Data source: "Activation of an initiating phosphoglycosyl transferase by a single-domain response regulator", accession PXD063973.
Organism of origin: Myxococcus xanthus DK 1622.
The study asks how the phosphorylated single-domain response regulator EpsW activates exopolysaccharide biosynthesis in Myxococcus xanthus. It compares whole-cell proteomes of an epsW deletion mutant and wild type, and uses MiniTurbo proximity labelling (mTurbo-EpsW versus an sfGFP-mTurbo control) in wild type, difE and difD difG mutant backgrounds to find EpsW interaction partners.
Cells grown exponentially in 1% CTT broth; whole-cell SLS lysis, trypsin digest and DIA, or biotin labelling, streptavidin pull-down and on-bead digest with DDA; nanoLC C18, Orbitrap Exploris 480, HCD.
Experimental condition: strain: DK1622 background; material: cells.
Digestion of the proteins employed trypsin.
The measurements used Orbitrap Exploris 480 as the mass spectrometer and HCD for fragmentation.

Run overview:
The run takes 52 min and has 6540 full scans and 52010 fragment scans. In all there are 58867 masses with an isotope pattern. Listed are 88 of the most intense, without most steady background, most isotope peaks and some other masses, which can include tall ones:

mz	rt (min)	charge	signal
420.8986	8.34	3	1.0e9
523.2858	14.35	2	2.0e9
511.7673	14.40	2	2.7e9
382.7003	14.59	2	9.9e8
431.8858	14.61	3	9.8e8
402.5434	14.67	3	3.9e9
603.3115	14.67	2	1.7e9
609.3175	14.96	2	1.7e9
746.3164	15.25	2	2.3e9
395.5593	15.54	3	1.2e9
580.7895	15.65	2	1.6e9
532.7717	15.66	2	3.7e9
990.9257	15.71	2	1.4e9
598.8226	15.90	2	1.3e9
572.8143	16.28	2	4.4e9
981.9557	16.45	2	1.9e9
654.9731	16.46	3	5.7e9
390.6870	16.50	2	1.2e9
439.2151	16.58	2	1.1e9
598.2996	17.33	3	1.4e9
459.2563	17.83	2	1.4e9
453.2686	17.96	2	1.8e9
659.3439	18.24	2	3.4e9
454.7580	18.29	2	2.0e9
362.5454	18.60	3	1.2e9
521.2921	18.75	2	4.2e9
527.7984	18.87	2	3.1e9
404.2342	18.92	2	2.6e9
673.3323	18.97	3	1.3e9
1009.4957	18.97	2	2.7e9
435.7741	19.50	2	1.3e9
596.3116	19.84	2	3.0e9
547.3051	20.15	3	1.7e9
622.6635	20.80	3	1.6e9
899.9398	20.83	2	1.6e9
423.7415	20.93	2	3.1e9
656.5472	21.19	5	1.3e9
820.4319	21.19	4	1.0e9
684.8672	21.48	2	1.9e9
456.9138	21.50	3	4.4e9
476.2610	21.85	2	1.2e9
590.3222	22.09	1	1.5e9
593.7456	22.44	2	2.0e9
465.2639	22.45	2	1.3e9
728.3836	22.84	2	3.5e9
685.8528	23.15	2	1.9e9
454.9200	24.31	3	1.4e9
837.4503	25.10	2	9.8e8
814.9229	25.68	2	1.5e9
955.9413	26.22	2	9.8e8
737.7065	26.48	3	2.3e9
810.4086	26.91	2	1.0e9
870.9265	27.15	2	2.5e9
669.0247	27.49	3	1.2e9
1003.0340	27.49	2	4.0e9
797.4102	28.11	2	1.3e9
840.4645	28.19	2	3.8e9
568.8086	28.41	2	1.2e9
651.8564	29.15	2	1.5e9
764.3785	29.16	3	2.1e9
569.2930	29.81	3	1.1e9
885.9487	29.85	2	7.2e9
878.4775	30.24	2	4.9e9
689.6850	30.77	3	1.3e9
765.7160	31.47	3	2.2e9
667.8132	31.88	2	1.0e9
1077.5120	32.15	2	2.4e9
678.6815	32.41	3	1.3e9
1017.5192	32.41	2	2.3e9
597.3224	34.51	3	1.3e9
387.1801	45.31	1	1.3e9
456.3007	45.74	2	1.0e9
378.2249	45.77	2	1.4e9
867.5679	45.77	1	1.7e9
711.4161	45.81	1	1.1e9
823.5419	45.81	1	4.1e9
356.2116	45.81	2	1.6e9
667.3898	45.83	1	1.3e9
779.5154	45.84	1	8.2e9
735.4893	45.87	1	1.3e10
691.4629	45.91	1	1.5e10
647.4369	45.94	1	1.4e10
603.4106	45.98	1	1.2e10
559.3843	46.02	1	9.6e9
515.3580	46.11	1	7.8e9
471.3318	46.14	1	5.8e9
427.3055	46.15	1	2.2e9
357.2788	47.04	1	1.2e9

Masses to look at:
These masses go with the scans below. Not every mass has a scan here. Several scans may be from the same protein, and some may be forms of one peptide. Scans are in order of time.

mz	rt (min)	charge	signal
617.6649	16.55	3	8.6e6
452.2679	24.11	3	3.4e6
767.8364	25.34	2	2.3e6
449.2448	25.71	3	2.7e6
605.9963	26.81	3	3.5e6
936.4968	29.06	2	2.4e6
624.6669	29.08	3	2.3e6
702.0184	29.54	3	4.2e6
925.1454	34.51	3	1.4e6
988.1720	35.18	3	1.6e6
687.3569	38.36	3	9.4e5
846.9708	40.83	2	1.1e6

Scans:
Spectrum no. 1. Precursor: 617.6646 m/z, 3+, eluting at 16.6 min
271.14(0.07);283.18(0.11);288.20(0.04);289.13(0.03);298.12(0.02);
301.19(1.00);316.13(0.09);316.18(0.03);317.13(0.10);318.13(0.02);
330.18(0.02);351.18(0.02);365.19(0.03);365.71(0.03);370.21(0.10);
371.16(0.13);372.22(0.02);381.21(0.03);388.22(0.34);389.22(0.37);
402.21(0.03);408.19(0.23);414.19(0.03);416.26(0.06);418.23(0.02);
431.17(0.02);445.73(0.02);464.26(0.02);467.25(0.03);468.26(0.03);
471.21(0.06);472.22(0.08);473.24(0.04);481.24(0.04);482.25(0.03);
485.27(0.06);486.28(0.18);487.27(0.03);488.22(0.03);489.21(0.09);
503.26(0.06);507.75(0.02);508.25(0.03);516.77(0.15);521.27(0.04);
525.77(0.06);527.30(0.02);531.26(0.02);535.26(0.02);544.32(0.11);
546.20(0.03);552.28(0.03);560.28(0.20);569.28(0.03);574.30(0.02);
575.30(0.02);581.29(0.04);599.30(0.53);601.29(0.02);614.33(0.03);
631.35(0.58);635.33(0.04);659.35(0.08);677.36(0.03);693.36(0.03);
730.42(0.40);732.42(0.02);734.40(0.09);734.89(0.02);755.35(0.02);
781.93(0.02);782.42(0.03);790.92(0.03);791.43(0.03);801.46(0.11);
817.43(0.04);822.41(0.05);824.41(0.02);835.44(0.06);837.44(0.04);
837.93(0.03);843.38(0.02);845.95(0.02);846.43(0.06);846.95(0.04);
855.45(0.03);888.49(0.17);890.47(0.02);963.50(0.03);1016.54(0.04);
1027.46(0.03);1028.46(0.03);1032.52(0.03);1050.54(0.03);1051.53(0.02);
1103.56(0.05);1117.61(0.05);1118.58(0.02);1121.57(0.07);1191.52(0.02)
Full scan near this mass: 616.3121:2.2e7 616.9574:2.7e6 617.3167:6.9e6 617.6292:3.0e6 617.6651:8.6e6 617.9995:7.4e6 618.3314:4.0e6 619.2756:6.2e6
Fragment matches:
271.14	b3
288.20	y2
316.18	y5^2
351.18	internal NHV
365.19	internal LNH
365.71	y6^2
370.21	internal QQI
416.26	y3
418.23	b8^2
473.24	b9-H2O^2
481.24	b5-NH3
482.25	b9^2
516.77	b10-H2O^2
525.77	b10^2
527.30	y4-NH3
544.32	y4
552.28	b11-H2O^2
614.33	y5-NH3
631.35	y5
635.33	b6
677.36	y12^2
730.42	y6
734.40	b7
781.93	y14-H2O^2
782.42	y14-NH3^2
790.92	y14^2
801.46	y7
817.43	b8-H2O
835.44	b8
845.95	y15-H2O^2
846.43	y15-NH3^2
888.49	y8
890.47	y16^2
963.50	b9
1016.54	y9
1032.52	b10-H2O
1050.54	b10
1103.56	b11-H2O
1117.61	y10
1121.57	b11
Best candidate: AAQLNHVTQSAVSQQIR (99%)
From: Transcriptional regulator, LysR family (MXAN_1402, Q1DCG4)

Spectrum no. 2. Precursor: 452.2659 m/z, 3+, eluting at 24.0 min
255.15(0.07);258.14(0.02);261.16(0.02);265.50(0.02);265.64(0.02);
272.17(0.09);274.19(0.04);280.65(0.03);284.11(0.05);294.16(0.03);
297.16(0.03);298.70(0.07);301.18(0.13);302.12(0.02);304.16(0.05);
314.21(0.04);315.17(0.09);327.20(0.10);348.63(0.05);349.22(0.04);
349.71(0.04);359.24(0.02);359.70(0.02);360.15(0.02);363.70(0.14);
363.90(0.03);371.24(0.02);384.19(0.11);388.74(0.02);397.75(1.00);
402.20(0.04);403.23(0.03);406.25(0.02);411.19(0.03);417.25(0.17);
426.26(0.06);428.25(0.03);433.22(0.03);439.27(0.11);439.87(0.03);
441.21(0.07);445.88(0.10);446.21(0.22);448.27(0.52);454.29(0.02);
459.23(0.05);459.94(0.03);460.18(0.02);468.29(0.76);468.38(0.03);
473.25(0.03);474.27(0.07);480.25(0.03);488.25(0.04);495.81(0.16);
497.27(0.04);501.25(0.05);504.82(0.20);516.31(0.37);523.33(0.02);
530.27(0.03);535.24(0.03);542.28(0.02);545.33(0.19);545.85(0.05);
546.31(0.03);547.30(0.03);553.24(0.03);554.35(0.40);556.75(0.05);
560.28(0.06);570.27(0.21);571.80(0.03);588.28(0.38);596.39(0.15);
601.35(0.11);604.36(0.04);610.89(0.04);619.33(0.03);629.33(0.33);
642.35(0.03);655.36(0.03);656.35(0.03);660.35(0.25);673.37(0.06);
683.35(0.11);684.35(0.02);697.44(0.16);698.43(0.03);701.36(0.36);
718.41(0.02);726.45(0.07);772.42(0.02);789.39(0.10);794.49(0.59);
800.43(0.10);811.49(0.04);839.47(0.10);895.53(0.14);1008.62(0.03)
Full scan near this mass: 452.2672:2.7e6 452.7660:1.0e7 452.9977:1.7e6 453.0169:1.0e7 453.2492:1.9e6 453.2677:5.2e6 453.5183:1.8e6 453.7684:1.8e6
Fragment matches:
265.64	b4^2
304.16	y2
315.17	b5^2
363.70	b6^2
417.25	y3
433.22	b3
516.31	y4
530.27	b4
601.35	a5
604.36	y10^2
629.33	b5
726.45	y6
839.47	b7
Best candidate: FERPVPIVLER (90%)
From: Peptidase, M50A (S2P protease) subfamily (MXAN_2557, Q1D997)

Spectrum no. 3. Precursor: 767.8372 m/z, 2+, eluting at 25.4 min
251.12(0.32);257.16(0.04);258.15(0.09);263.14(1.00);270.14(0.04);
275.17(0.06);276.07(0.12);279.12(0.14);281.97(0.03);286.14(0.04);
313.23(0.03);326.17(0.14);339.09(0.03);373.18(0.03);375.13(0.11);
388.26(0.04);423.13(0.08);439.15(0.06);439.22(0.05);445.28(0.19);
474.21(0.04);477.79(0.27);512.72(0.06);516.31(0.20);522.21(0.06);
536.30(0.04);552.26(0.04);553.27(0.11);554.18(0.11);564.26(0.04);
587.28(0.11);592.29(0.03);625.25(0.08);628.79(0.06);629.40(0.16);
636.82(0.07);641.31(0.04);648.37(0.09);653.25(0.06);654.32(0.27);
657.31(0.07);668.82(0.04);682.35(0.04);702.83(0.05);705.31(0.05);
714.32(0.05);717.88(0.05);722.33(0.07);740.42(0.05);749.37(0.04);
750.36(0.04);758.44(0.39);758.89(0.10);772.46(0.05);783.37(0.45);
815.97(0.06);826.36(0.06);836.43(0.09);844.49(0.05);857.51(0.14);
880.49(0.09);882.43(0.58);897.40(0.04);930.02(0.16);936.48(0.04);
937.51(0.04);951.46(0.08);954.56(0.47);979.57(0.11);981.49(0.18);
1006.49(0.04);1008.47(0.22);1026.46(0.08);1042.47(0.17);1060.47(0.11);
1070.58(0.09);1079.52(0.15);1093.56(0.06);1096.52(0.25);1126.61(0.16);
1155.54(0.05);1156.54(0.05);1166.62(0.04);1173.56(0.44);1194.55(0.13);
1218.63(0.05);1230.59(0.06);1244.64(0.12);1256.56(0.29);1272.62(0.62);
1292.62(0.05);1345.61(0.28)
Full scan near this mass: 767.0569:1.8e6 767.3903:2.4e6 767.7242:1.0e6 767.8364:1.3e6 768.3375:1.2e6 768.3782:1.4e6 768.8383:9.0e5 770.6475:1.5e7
Fragment matches:
251.12	a2
279.12	b2
375.13	internal C[Carbamidomethyl]DV
423.13	internal FC[Carbamidomethyl]D
439.15	b3
522.21	internal FC[Carbamidomethyl]DV
553.27	y5
554.18	b4
625.25	a5
628.79	y11^2
653.25	b5
654.32	y6
783.37	y7
882.43	y8
981.49	y9
1096.52	y10
1256.56	y11
Best candidate: MFC[Carbamidomethyl]DVVETGSFSR (99%)
From: Transcriptional regulator, LysR family (MXAN_1402, Q1DCG4)

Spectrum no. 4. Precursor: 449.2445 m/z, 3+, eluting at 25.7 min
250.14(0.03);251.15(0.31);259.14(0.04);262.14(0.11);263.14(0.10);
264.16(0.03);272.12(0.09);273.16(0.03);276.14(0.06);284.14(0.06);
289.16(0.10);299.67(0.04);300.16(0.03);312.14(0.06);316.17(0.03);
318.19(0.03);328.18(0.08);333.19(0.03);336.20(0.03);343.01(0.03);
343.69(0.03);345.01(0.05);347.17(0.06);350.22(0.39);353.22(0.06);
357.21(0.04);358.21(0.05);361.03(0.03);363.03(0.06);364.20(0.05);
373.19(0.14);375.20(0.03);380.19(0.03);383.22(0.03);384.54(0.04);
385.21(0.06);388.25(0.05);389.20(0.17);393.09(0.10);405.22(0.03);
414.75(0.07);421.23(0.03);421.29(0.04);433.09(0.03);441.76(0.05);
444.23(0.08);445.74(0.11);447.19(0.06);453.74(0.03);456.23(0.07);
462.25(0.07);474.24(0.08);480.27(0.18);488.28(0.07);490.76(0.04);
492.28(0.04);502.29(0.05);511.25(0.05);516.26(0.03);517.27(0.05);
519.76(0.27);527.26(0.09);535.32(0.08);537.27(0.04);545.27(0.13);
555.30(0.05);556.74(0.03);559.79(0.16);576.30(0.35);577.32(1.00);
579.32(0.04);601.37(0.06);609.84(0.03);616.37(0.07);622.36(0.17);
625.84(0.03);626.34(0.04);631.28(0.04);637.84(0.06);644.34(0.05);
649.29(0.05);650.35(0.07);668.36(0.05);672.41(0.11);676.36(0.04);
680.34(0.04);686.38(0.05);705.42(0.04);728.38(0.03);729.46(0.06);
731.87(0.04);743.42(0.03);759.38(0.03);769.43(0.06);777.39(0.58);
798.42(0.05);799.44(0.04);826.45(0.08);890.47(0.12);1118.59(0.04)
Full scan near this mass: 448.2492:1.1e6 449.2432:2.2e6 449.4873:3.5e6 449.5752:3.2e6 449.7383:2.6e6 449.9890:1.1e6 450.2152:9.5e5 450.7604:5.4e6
Fragment matches:
262.14	y2
380.19	y6-H2O^2
389.20	y6^2
445.74	y7^2
502.29	y8^2
559.79	y9^2
637.84	y11^2
680.34	y5
759.38	y6-H2O
777.39	y6
890.47	y7
1118.59	y9
Best candidate: AGVDILPFRDDK (90%)
From: Transcriptional regulator, LysR family (MXAN_1402, Q1DCG4)

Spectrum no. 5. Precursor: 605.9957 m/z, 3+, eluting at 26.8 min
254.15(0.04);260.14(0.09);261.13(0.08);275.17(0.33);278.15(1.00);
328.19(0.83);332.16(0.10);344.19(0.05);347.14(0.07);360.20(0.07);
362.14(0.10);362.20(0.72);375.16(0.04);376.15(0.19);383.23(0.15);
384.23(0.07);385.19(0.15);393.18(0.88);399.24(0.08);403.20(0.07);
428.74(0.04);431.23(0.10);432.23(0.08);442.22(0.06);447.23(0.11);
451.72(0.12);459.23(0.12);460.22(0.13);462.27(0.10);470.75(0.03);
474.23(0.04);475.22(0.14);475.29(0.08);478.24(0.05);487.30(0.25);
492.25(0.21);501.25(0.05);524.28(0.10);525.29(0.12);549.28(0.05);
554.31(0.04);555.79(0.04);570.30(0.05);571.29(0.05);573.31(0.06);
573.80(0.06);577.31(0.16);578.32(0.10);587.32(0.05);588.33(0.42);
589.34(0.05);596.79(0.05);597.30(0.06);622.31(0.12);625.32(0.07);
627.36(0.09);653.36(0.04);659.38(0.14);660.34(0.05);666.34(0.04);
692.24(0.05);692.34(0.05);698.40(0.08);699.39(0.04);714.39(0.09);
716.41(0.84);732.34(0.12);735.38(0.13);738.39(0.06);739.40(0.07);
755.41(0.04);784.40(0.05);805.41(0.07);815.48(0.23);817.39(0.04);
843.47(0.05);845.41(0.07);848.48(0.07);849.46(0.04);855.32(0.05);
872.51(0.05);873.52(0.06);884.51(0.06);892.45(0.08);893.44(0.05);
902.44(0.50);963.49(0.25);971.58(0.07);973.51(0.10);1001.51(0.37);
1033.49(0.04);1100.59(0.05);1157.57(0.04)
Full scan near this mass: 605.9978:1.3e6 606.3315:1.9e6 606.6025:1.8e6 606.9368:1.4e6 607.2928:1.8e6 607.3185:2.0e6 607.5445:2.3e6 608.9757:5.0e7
Fragment matches:
399.24	y9-H2O^2
451.72	b8^2
487.30	y5
492.25	b9-H2O^2
501.25	b9^2
570.30	b11-H2O^2
659.38	y7
698.40	y8-H2O
699.39	y8-NH3
716.41	y8
732.34	b6
784.40	b16-NH3^2
815.48	y9
845.41	b7
902.44	b8
971.58	y11
973.51	a9
1001.51	b9
1100.59	b10
Best candidate: MRDDLTIGVVGATGVVGR (90%)
From: Semialdehyde dehydrogenase family protein (MXAN_2560, Q1D994)

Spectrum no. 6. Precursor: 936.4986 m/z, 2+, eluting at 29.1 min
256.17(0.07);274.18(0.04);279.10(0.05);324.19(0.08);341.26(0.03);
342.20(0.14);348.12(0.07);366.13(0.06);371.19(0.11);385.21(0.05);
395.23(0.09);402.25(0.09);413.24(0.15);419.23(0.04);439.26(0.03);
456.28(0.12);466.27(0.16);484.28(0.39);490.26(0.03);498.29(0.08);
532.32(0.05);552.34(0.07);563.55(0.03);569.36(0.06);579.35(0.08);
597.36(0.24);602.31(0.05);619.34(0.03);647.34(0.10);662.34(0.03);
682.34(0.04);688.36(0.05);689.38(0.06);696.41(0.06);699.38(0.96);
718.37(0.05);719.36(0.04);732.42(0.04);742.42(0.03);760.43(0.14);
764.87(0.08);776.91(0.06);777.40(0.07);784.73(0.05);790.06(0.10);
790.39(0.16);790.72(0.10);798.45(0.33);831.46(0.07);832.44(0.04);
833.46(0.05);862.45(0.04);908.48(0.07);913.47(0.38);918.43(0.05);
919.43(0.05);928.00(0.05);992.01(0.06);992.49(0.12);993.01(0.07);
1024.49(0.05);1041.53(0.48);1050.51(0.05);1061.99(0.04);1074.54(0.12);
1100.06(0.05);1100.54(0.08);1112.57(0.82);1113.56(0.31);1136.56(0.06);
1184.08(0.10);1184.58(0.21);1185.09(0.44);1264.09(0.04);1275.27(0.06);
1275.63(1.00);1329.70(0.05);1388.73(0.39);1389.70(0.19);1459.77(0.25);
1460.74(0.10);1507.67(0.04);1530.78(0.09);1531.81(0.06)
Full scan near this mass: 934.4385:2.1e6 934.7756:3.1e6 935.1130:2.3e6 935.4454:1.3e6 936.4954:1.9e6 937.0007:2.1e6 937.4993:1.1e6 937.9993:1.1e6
Fragment matches:
256.17	internal LAA
274.18	y2
324.19	b3-H2O
342.20	b3
395.23	b4-H2O
402.25	y3
413.24	b4
419.23	internal AALY
456.28	a5
466.27	b5-H2O
484.28	b5
569.36	a6
579.35	b6-H2O
597.36	b6
602.31	y5
682.34	y6-NH3
699.38	y6
742.42	b7-H2O
760.43	b7
798.45	y7
831.46	b8
913.47	y8
928.00	parent-NH3^2
1024.49	y9-NH3
1041.53	y9
1074.54	b10
1112.57	y10
1275.63	y11
1388.73	y12
1459.77	y13
1530.78	y14
Best candidate: EVLAALYAQDVPAEQVR (99%)
From: Semialdehyde dehydrogenase family protein (MXAN_2560, Q1D994)

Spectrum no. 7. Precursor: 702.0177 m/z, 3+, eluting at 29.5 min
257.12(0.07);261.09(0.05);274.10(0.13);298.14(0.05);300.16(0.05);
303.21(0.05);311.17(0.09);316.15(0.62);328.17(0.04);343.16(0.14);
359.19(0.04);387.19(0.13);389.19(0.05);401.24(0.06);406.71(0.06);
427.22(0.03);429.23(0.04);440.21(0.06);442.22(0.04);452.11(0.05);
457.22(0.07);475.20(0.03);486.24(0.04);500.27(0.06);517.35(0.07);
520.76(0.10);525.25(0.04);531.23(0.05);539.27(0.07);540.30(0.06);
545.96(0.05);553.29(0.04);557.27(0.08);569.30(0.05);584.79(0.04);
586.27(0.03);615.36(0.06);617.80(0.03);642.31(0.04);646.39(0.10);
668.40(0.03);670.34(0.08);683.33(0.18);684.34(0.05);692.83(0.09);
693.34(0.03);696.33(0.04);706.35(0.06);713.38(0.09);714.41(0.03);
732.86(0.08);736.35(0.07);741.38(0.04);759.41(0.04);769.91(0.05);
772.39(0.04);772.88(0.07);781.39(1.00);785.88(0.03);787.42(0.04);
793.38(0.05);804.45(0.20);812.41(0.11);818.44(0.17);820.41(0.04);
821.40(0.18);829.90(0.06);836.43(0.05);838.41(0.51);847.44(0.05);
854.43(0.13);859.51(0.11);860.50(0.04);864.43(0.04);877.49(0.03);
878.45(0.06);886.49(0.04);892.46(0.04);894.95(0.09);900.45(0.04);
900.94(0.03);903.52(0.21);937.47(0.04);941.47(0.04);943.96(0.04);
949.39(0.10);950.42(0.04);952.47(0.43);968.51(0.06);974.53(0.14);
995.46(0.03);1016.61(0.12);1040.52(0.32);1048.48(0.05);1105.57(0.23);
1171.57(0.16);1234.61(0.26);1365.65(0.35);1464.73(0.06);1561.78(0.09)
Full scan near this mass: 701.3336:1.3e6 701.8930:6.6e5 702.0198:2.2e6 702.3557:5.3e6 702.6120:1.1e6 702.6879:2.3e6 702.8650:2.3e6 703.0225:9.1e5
Fragment matches:
261.09	internal ME
298.14	b3-H2O
303.21	y2
311.17	internal NPV
316.15	b3
328.17	internal PVM
343.16	internal DIN
401.24	a4
429.23	b4
440.21	internal DINP
457.22	internal PVME
517.35	y4
553.29	y9^2
617.80	y10^2
646.39	y5
683.33	y11^2
732.86	y12^2
772.39	y13-H2O^2
772.88	y13-NH3^2
781.39	y13^2
829.90	y14-NH3^2
838.41	y14^2
859.51	y7
894.95	y15^2
943.96	y16-NH3^2
952.47	y16^2
974.53	y8
1105.57	y9
1234.61	y10
1365.65	y11
1464.73	y12
1561.78	y13
Best candidate: SIDINPVMEMDNVETIKR (99%)
From: Transcriptional regulator, LysR family (MXAN_1402, Q1DCG4)

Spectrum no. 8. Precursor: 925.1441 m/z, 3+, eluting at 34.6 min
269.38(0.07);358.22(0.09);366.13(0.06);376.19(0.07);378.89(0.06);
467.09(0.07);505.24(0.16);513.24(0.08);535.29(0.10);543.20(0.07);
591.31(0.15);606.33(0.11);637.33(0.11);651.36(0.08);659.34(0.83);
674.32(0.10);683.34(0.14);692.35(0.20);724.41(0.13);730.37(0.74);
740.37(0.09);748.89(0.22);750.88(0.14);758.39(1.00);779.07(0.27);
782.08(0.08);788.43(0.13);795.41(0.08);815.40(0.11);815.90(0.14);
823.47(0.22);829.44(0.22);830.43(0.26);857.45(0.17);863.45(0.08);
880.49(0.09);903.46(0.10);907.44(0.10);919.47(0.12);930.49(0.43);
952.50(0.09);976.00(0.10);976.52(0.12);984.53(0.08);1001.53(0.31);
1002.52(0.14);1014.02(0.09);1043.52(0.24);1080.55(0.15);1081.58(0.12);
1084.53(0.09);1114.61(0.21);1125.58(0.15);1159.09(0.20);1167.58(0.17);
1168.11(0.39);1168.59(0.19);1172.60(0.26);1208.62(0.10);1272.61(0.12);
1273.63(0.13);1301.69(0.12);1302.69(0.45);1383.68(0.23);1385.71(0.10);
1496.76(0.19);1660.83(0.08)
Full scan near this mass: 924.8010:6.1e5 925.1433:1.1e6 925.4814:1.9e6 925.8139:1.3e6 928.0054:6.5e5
Fragment matches:
535.29	b6-NH3
606.33	b7-NH3
659.34	y7
724.41	b8
730.37	y8
823.47	b9
829.44	y9
863.45	b10-NH3
880.49	b10
903.46	y18-NH3^2
919.47	parent-NH3^3
930.49	y10
976.00	y20^2
1001.53	y11
1114.61	y12
1159.09	y24-H2O^2
1168.11	y24^2
1383.68	b15
1496.76	b16
Best candidate: QPGVGLATVGAETSDLYLATVAPGSAAEK (90%)
From: Peptidase, M50A (S2P protease) subfamily (MXAN_2557, Q1D997)

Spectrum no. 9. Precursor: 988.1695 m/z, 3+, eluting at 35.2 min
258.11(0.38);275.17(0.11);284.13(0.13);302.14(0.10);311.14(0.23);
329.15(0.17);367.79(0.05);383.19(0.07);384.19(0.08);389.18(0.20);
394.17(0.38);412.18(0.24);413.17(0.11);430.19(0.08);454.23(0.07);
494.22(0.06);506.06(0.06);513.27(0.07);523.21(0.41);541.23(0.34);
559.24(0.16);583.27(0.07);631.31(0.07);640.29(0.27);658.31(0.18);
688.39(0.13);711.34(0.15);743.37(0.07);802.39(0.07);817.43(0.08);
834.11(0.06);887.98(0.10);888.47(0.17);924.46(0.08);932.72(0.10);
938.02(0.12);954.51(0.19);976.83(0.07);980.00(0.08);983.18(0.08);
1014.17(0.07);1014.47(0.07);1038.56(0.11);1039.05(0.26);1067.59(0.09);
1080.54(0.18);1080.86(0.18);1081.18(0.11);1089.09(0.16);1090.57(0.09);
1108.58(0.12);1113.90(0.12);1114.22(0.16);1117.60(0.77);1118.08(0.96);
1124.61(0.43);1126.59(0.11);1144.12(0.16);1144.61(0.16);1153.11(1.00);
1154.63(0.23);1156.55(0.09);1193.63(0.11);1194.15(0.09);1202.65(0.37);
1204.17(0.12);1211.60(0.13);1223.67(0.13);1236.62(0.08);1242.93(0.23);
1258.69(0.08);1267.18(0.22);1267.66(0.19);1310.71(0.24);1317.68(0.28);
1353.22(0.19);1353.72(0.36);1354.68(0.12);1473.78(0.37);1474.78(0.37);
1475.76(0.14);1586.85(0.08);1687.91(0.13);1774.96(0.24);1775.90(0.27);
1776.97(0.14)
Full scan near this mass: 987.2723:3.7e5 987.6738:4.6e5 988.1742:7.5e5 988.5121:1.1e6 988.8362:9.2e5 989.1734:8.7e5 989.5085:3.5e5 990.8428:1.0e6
Fragment matches:
258.11	b2
275.17	y2
284.13	internal ATE-H2O
302.14	internal ATE
311.14	b3-H2O
329.15	b3
412.18	b4-H2O
413.17	b4-NH3
430.19	b4
541.23	b5-H2O
559.24	b5
640.29	b6-H2O
658.31	b6
688.39	y6
711.34	b7-H2O
817.43	y7
887.98	y16^2
954.51	y8
1038.56	y19^2
1067.59	y9
1080.54	y20-NH3^2
1089.09	y20^2
1108.58	y21-H2O^2
1117.60	y21^2
1124.61	y10
1144.12	y22-H2O^2
1144.61	y22-NH3^2
1153.11	y22^2
1193.63	y23-H2O^2
1194.15	y23-NH3^2
1202.65	y23^2
1223.67	y11
1267.18	y24^2
1310.71	y12
1317.68	y25^2
1353.22	y26^2
1353.72	y26^2 13C
1473.78	y13
1474.78	y13 13C
1586.85	y14
1687.91	y15
1774.96	y16
Best candidate: EQATEVAGTTTVSTIYSVGLHELNSVQK (99%)
From: Transcriptional regulator, LysR family (MXAN_1402, Q1DCG4)

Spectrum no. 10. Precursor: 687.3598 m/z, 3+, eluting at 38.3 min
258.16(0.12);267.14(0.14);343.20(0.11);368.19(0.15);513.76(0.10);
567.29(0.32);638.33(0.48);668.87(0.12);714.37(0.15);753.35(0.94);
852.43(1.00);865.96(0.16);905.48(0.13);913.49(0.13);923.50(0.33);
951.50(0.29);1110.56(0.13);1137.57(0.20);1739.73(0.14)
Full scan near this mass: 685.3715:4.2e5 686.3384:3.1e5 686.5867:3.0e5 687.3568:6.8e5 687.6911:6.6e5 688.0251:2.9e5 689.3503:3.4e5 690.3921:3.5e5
Fragment matches:
368.19	internal PAAQ
567.29	y5
638.33	y6
753.35	y7
852.43	y8
905.48	b11-H2O
923.50	b11
951.50	y9
1137.57	y10
Best candidate: TLAPAAQAAGAWVVDASSAFR (90%)
From: Semialdehyde dehydrogenase family protein (MXAN_2560, Q1D994)

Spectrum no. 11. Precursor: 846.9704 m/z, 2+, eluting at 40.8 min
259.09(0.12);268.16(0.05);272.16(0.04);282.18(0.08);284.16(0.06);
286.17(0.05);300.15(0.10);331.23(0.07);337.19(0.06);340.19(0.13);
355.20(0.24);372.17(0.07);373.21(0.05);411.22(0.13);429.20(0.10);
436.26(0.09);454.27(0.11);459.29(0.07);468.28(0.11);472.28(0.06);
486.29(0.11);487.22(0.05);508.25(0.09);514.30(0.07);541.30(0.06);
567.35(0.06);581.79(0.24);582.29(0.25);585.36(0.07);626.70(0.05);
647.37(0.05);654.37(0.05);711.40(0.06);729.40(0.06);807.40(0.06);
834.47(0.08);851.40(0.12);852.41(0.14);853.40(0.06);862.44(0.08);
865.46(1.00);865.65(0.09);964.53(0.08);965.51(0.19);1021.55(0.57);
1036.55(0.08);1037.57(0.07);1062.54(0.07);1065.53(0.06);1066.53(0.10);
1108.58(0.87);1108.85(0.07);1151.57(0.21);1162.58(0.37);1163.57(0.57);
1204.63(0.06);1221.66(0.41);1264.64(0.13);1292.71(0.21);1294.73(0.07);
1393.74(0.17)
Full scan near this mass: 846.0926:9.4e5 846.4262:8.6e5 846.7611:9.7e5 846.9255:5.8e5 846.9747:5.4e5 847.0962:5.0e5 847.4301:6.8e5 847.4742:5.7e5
Fragment matches:
268.16	internal LTA-H2O
282.18	b3-H2O
286.17	internal LTA
373.21	internal SLTA
454.27	b5-H2O
472.28	b5
508.25	y4
567.35	b6-H2O
585.36	b6
711.40	b8-H2O
729.40	b8
865.46	y7
964.53	y8
1021.55	y9
1108.58	y10
1204.63	y11-NH3
1221.66	y11
1292.71	y12
1393.74	y13
Best candidate: VSLTALSGVPFIAFDR (99%)
From: Transcriptional regulator, LysR family (MXAN_1402, Q1DCG4)
Apparently also in the isolation window: GLEELDAMDFLQLAK, 2+, precursor 846.93. Ions: b3 300.15, y3 331.23, b4 429.20, y4 459.29, y7 834.47, y8 965.51, y9 1036.55, y10 1151.57

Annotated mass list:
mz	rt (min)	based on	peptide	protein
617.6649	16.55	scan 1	AAQLNHVTQSAVSQQIR	Transcriptional regulator, LysR family (Q1DCG4)
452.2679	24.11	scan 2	FERPVPIVLER	Peptidase, M50A (S2P protease) subfamily (Q1D997)
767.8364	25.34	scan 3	MFC[Carbamidomethyl]DVVETGSFSR	Transcriptional regulator, LysR family (Q1DCG4)
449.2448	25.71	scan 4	AGVDILPFRDDK	Transcriptional regulator, LysR family (Q1DCG4)
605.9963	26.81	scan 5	MRDDLTIGVVGATGVVGR	Semialdehyde dehydrogenase family protein (Q1D994)
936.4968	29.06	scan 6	EVLAALYAQDVPAEQVR	Semialdehyde dehydrogenase family protein (Q1D994)
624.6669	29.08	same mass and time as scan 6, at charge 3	EVLAALYAQDVPAEQVR	Semialdehyde dehydrogenase family protein (Q1D994)
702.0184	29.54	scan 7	SIDINPVMEMDNVETIKR	Transcriptional regulator, LysR family (Q1DCG4)
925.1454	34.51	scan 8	QPGVGLATVGAETSDLYLATVAPGSAAEK	Peptidase, M50A (S2P protease) subfamily (Q1D997)
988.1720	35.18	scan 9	EQATEVAGTTTVSTIYSVGLHELNSVQK	Transcriptional regulator, LysR family (Q1DCG4)
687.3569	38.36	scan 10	TLAPAAQAAGAWVVDASSAFR	Semialdehyde dehydrogenase family protein (Q1D994)
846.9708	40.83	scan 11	VSLTALSGVPFIAFDR	Transcriptional regulator, LysR family (Q1DCG4)

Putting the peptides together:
- Scans 1, 3, 4, 7, 9 and 11: 6 peptides of Transcriptional regulator, LysR family (MXAN_1402, Q1DCG4). These scans cover residues 8-37, 84-111, 153-164, 181-196 and 212-229 of its 302 residues.
- Scans 2 and 8: 2 peptides of Peptidase, M50A (S2P protease) subfamily (MXAN_2557, Q1D997). These scans cover residues 182-192 and 307-335 of its 555 residues.
- Scans 5, 6 and 10: 3 peptides of Semialdehyde dehydrogenase family protein (MXAN_2560, Q1D994). These scans cover residues 1-35 and 81-101 of its 344 residues.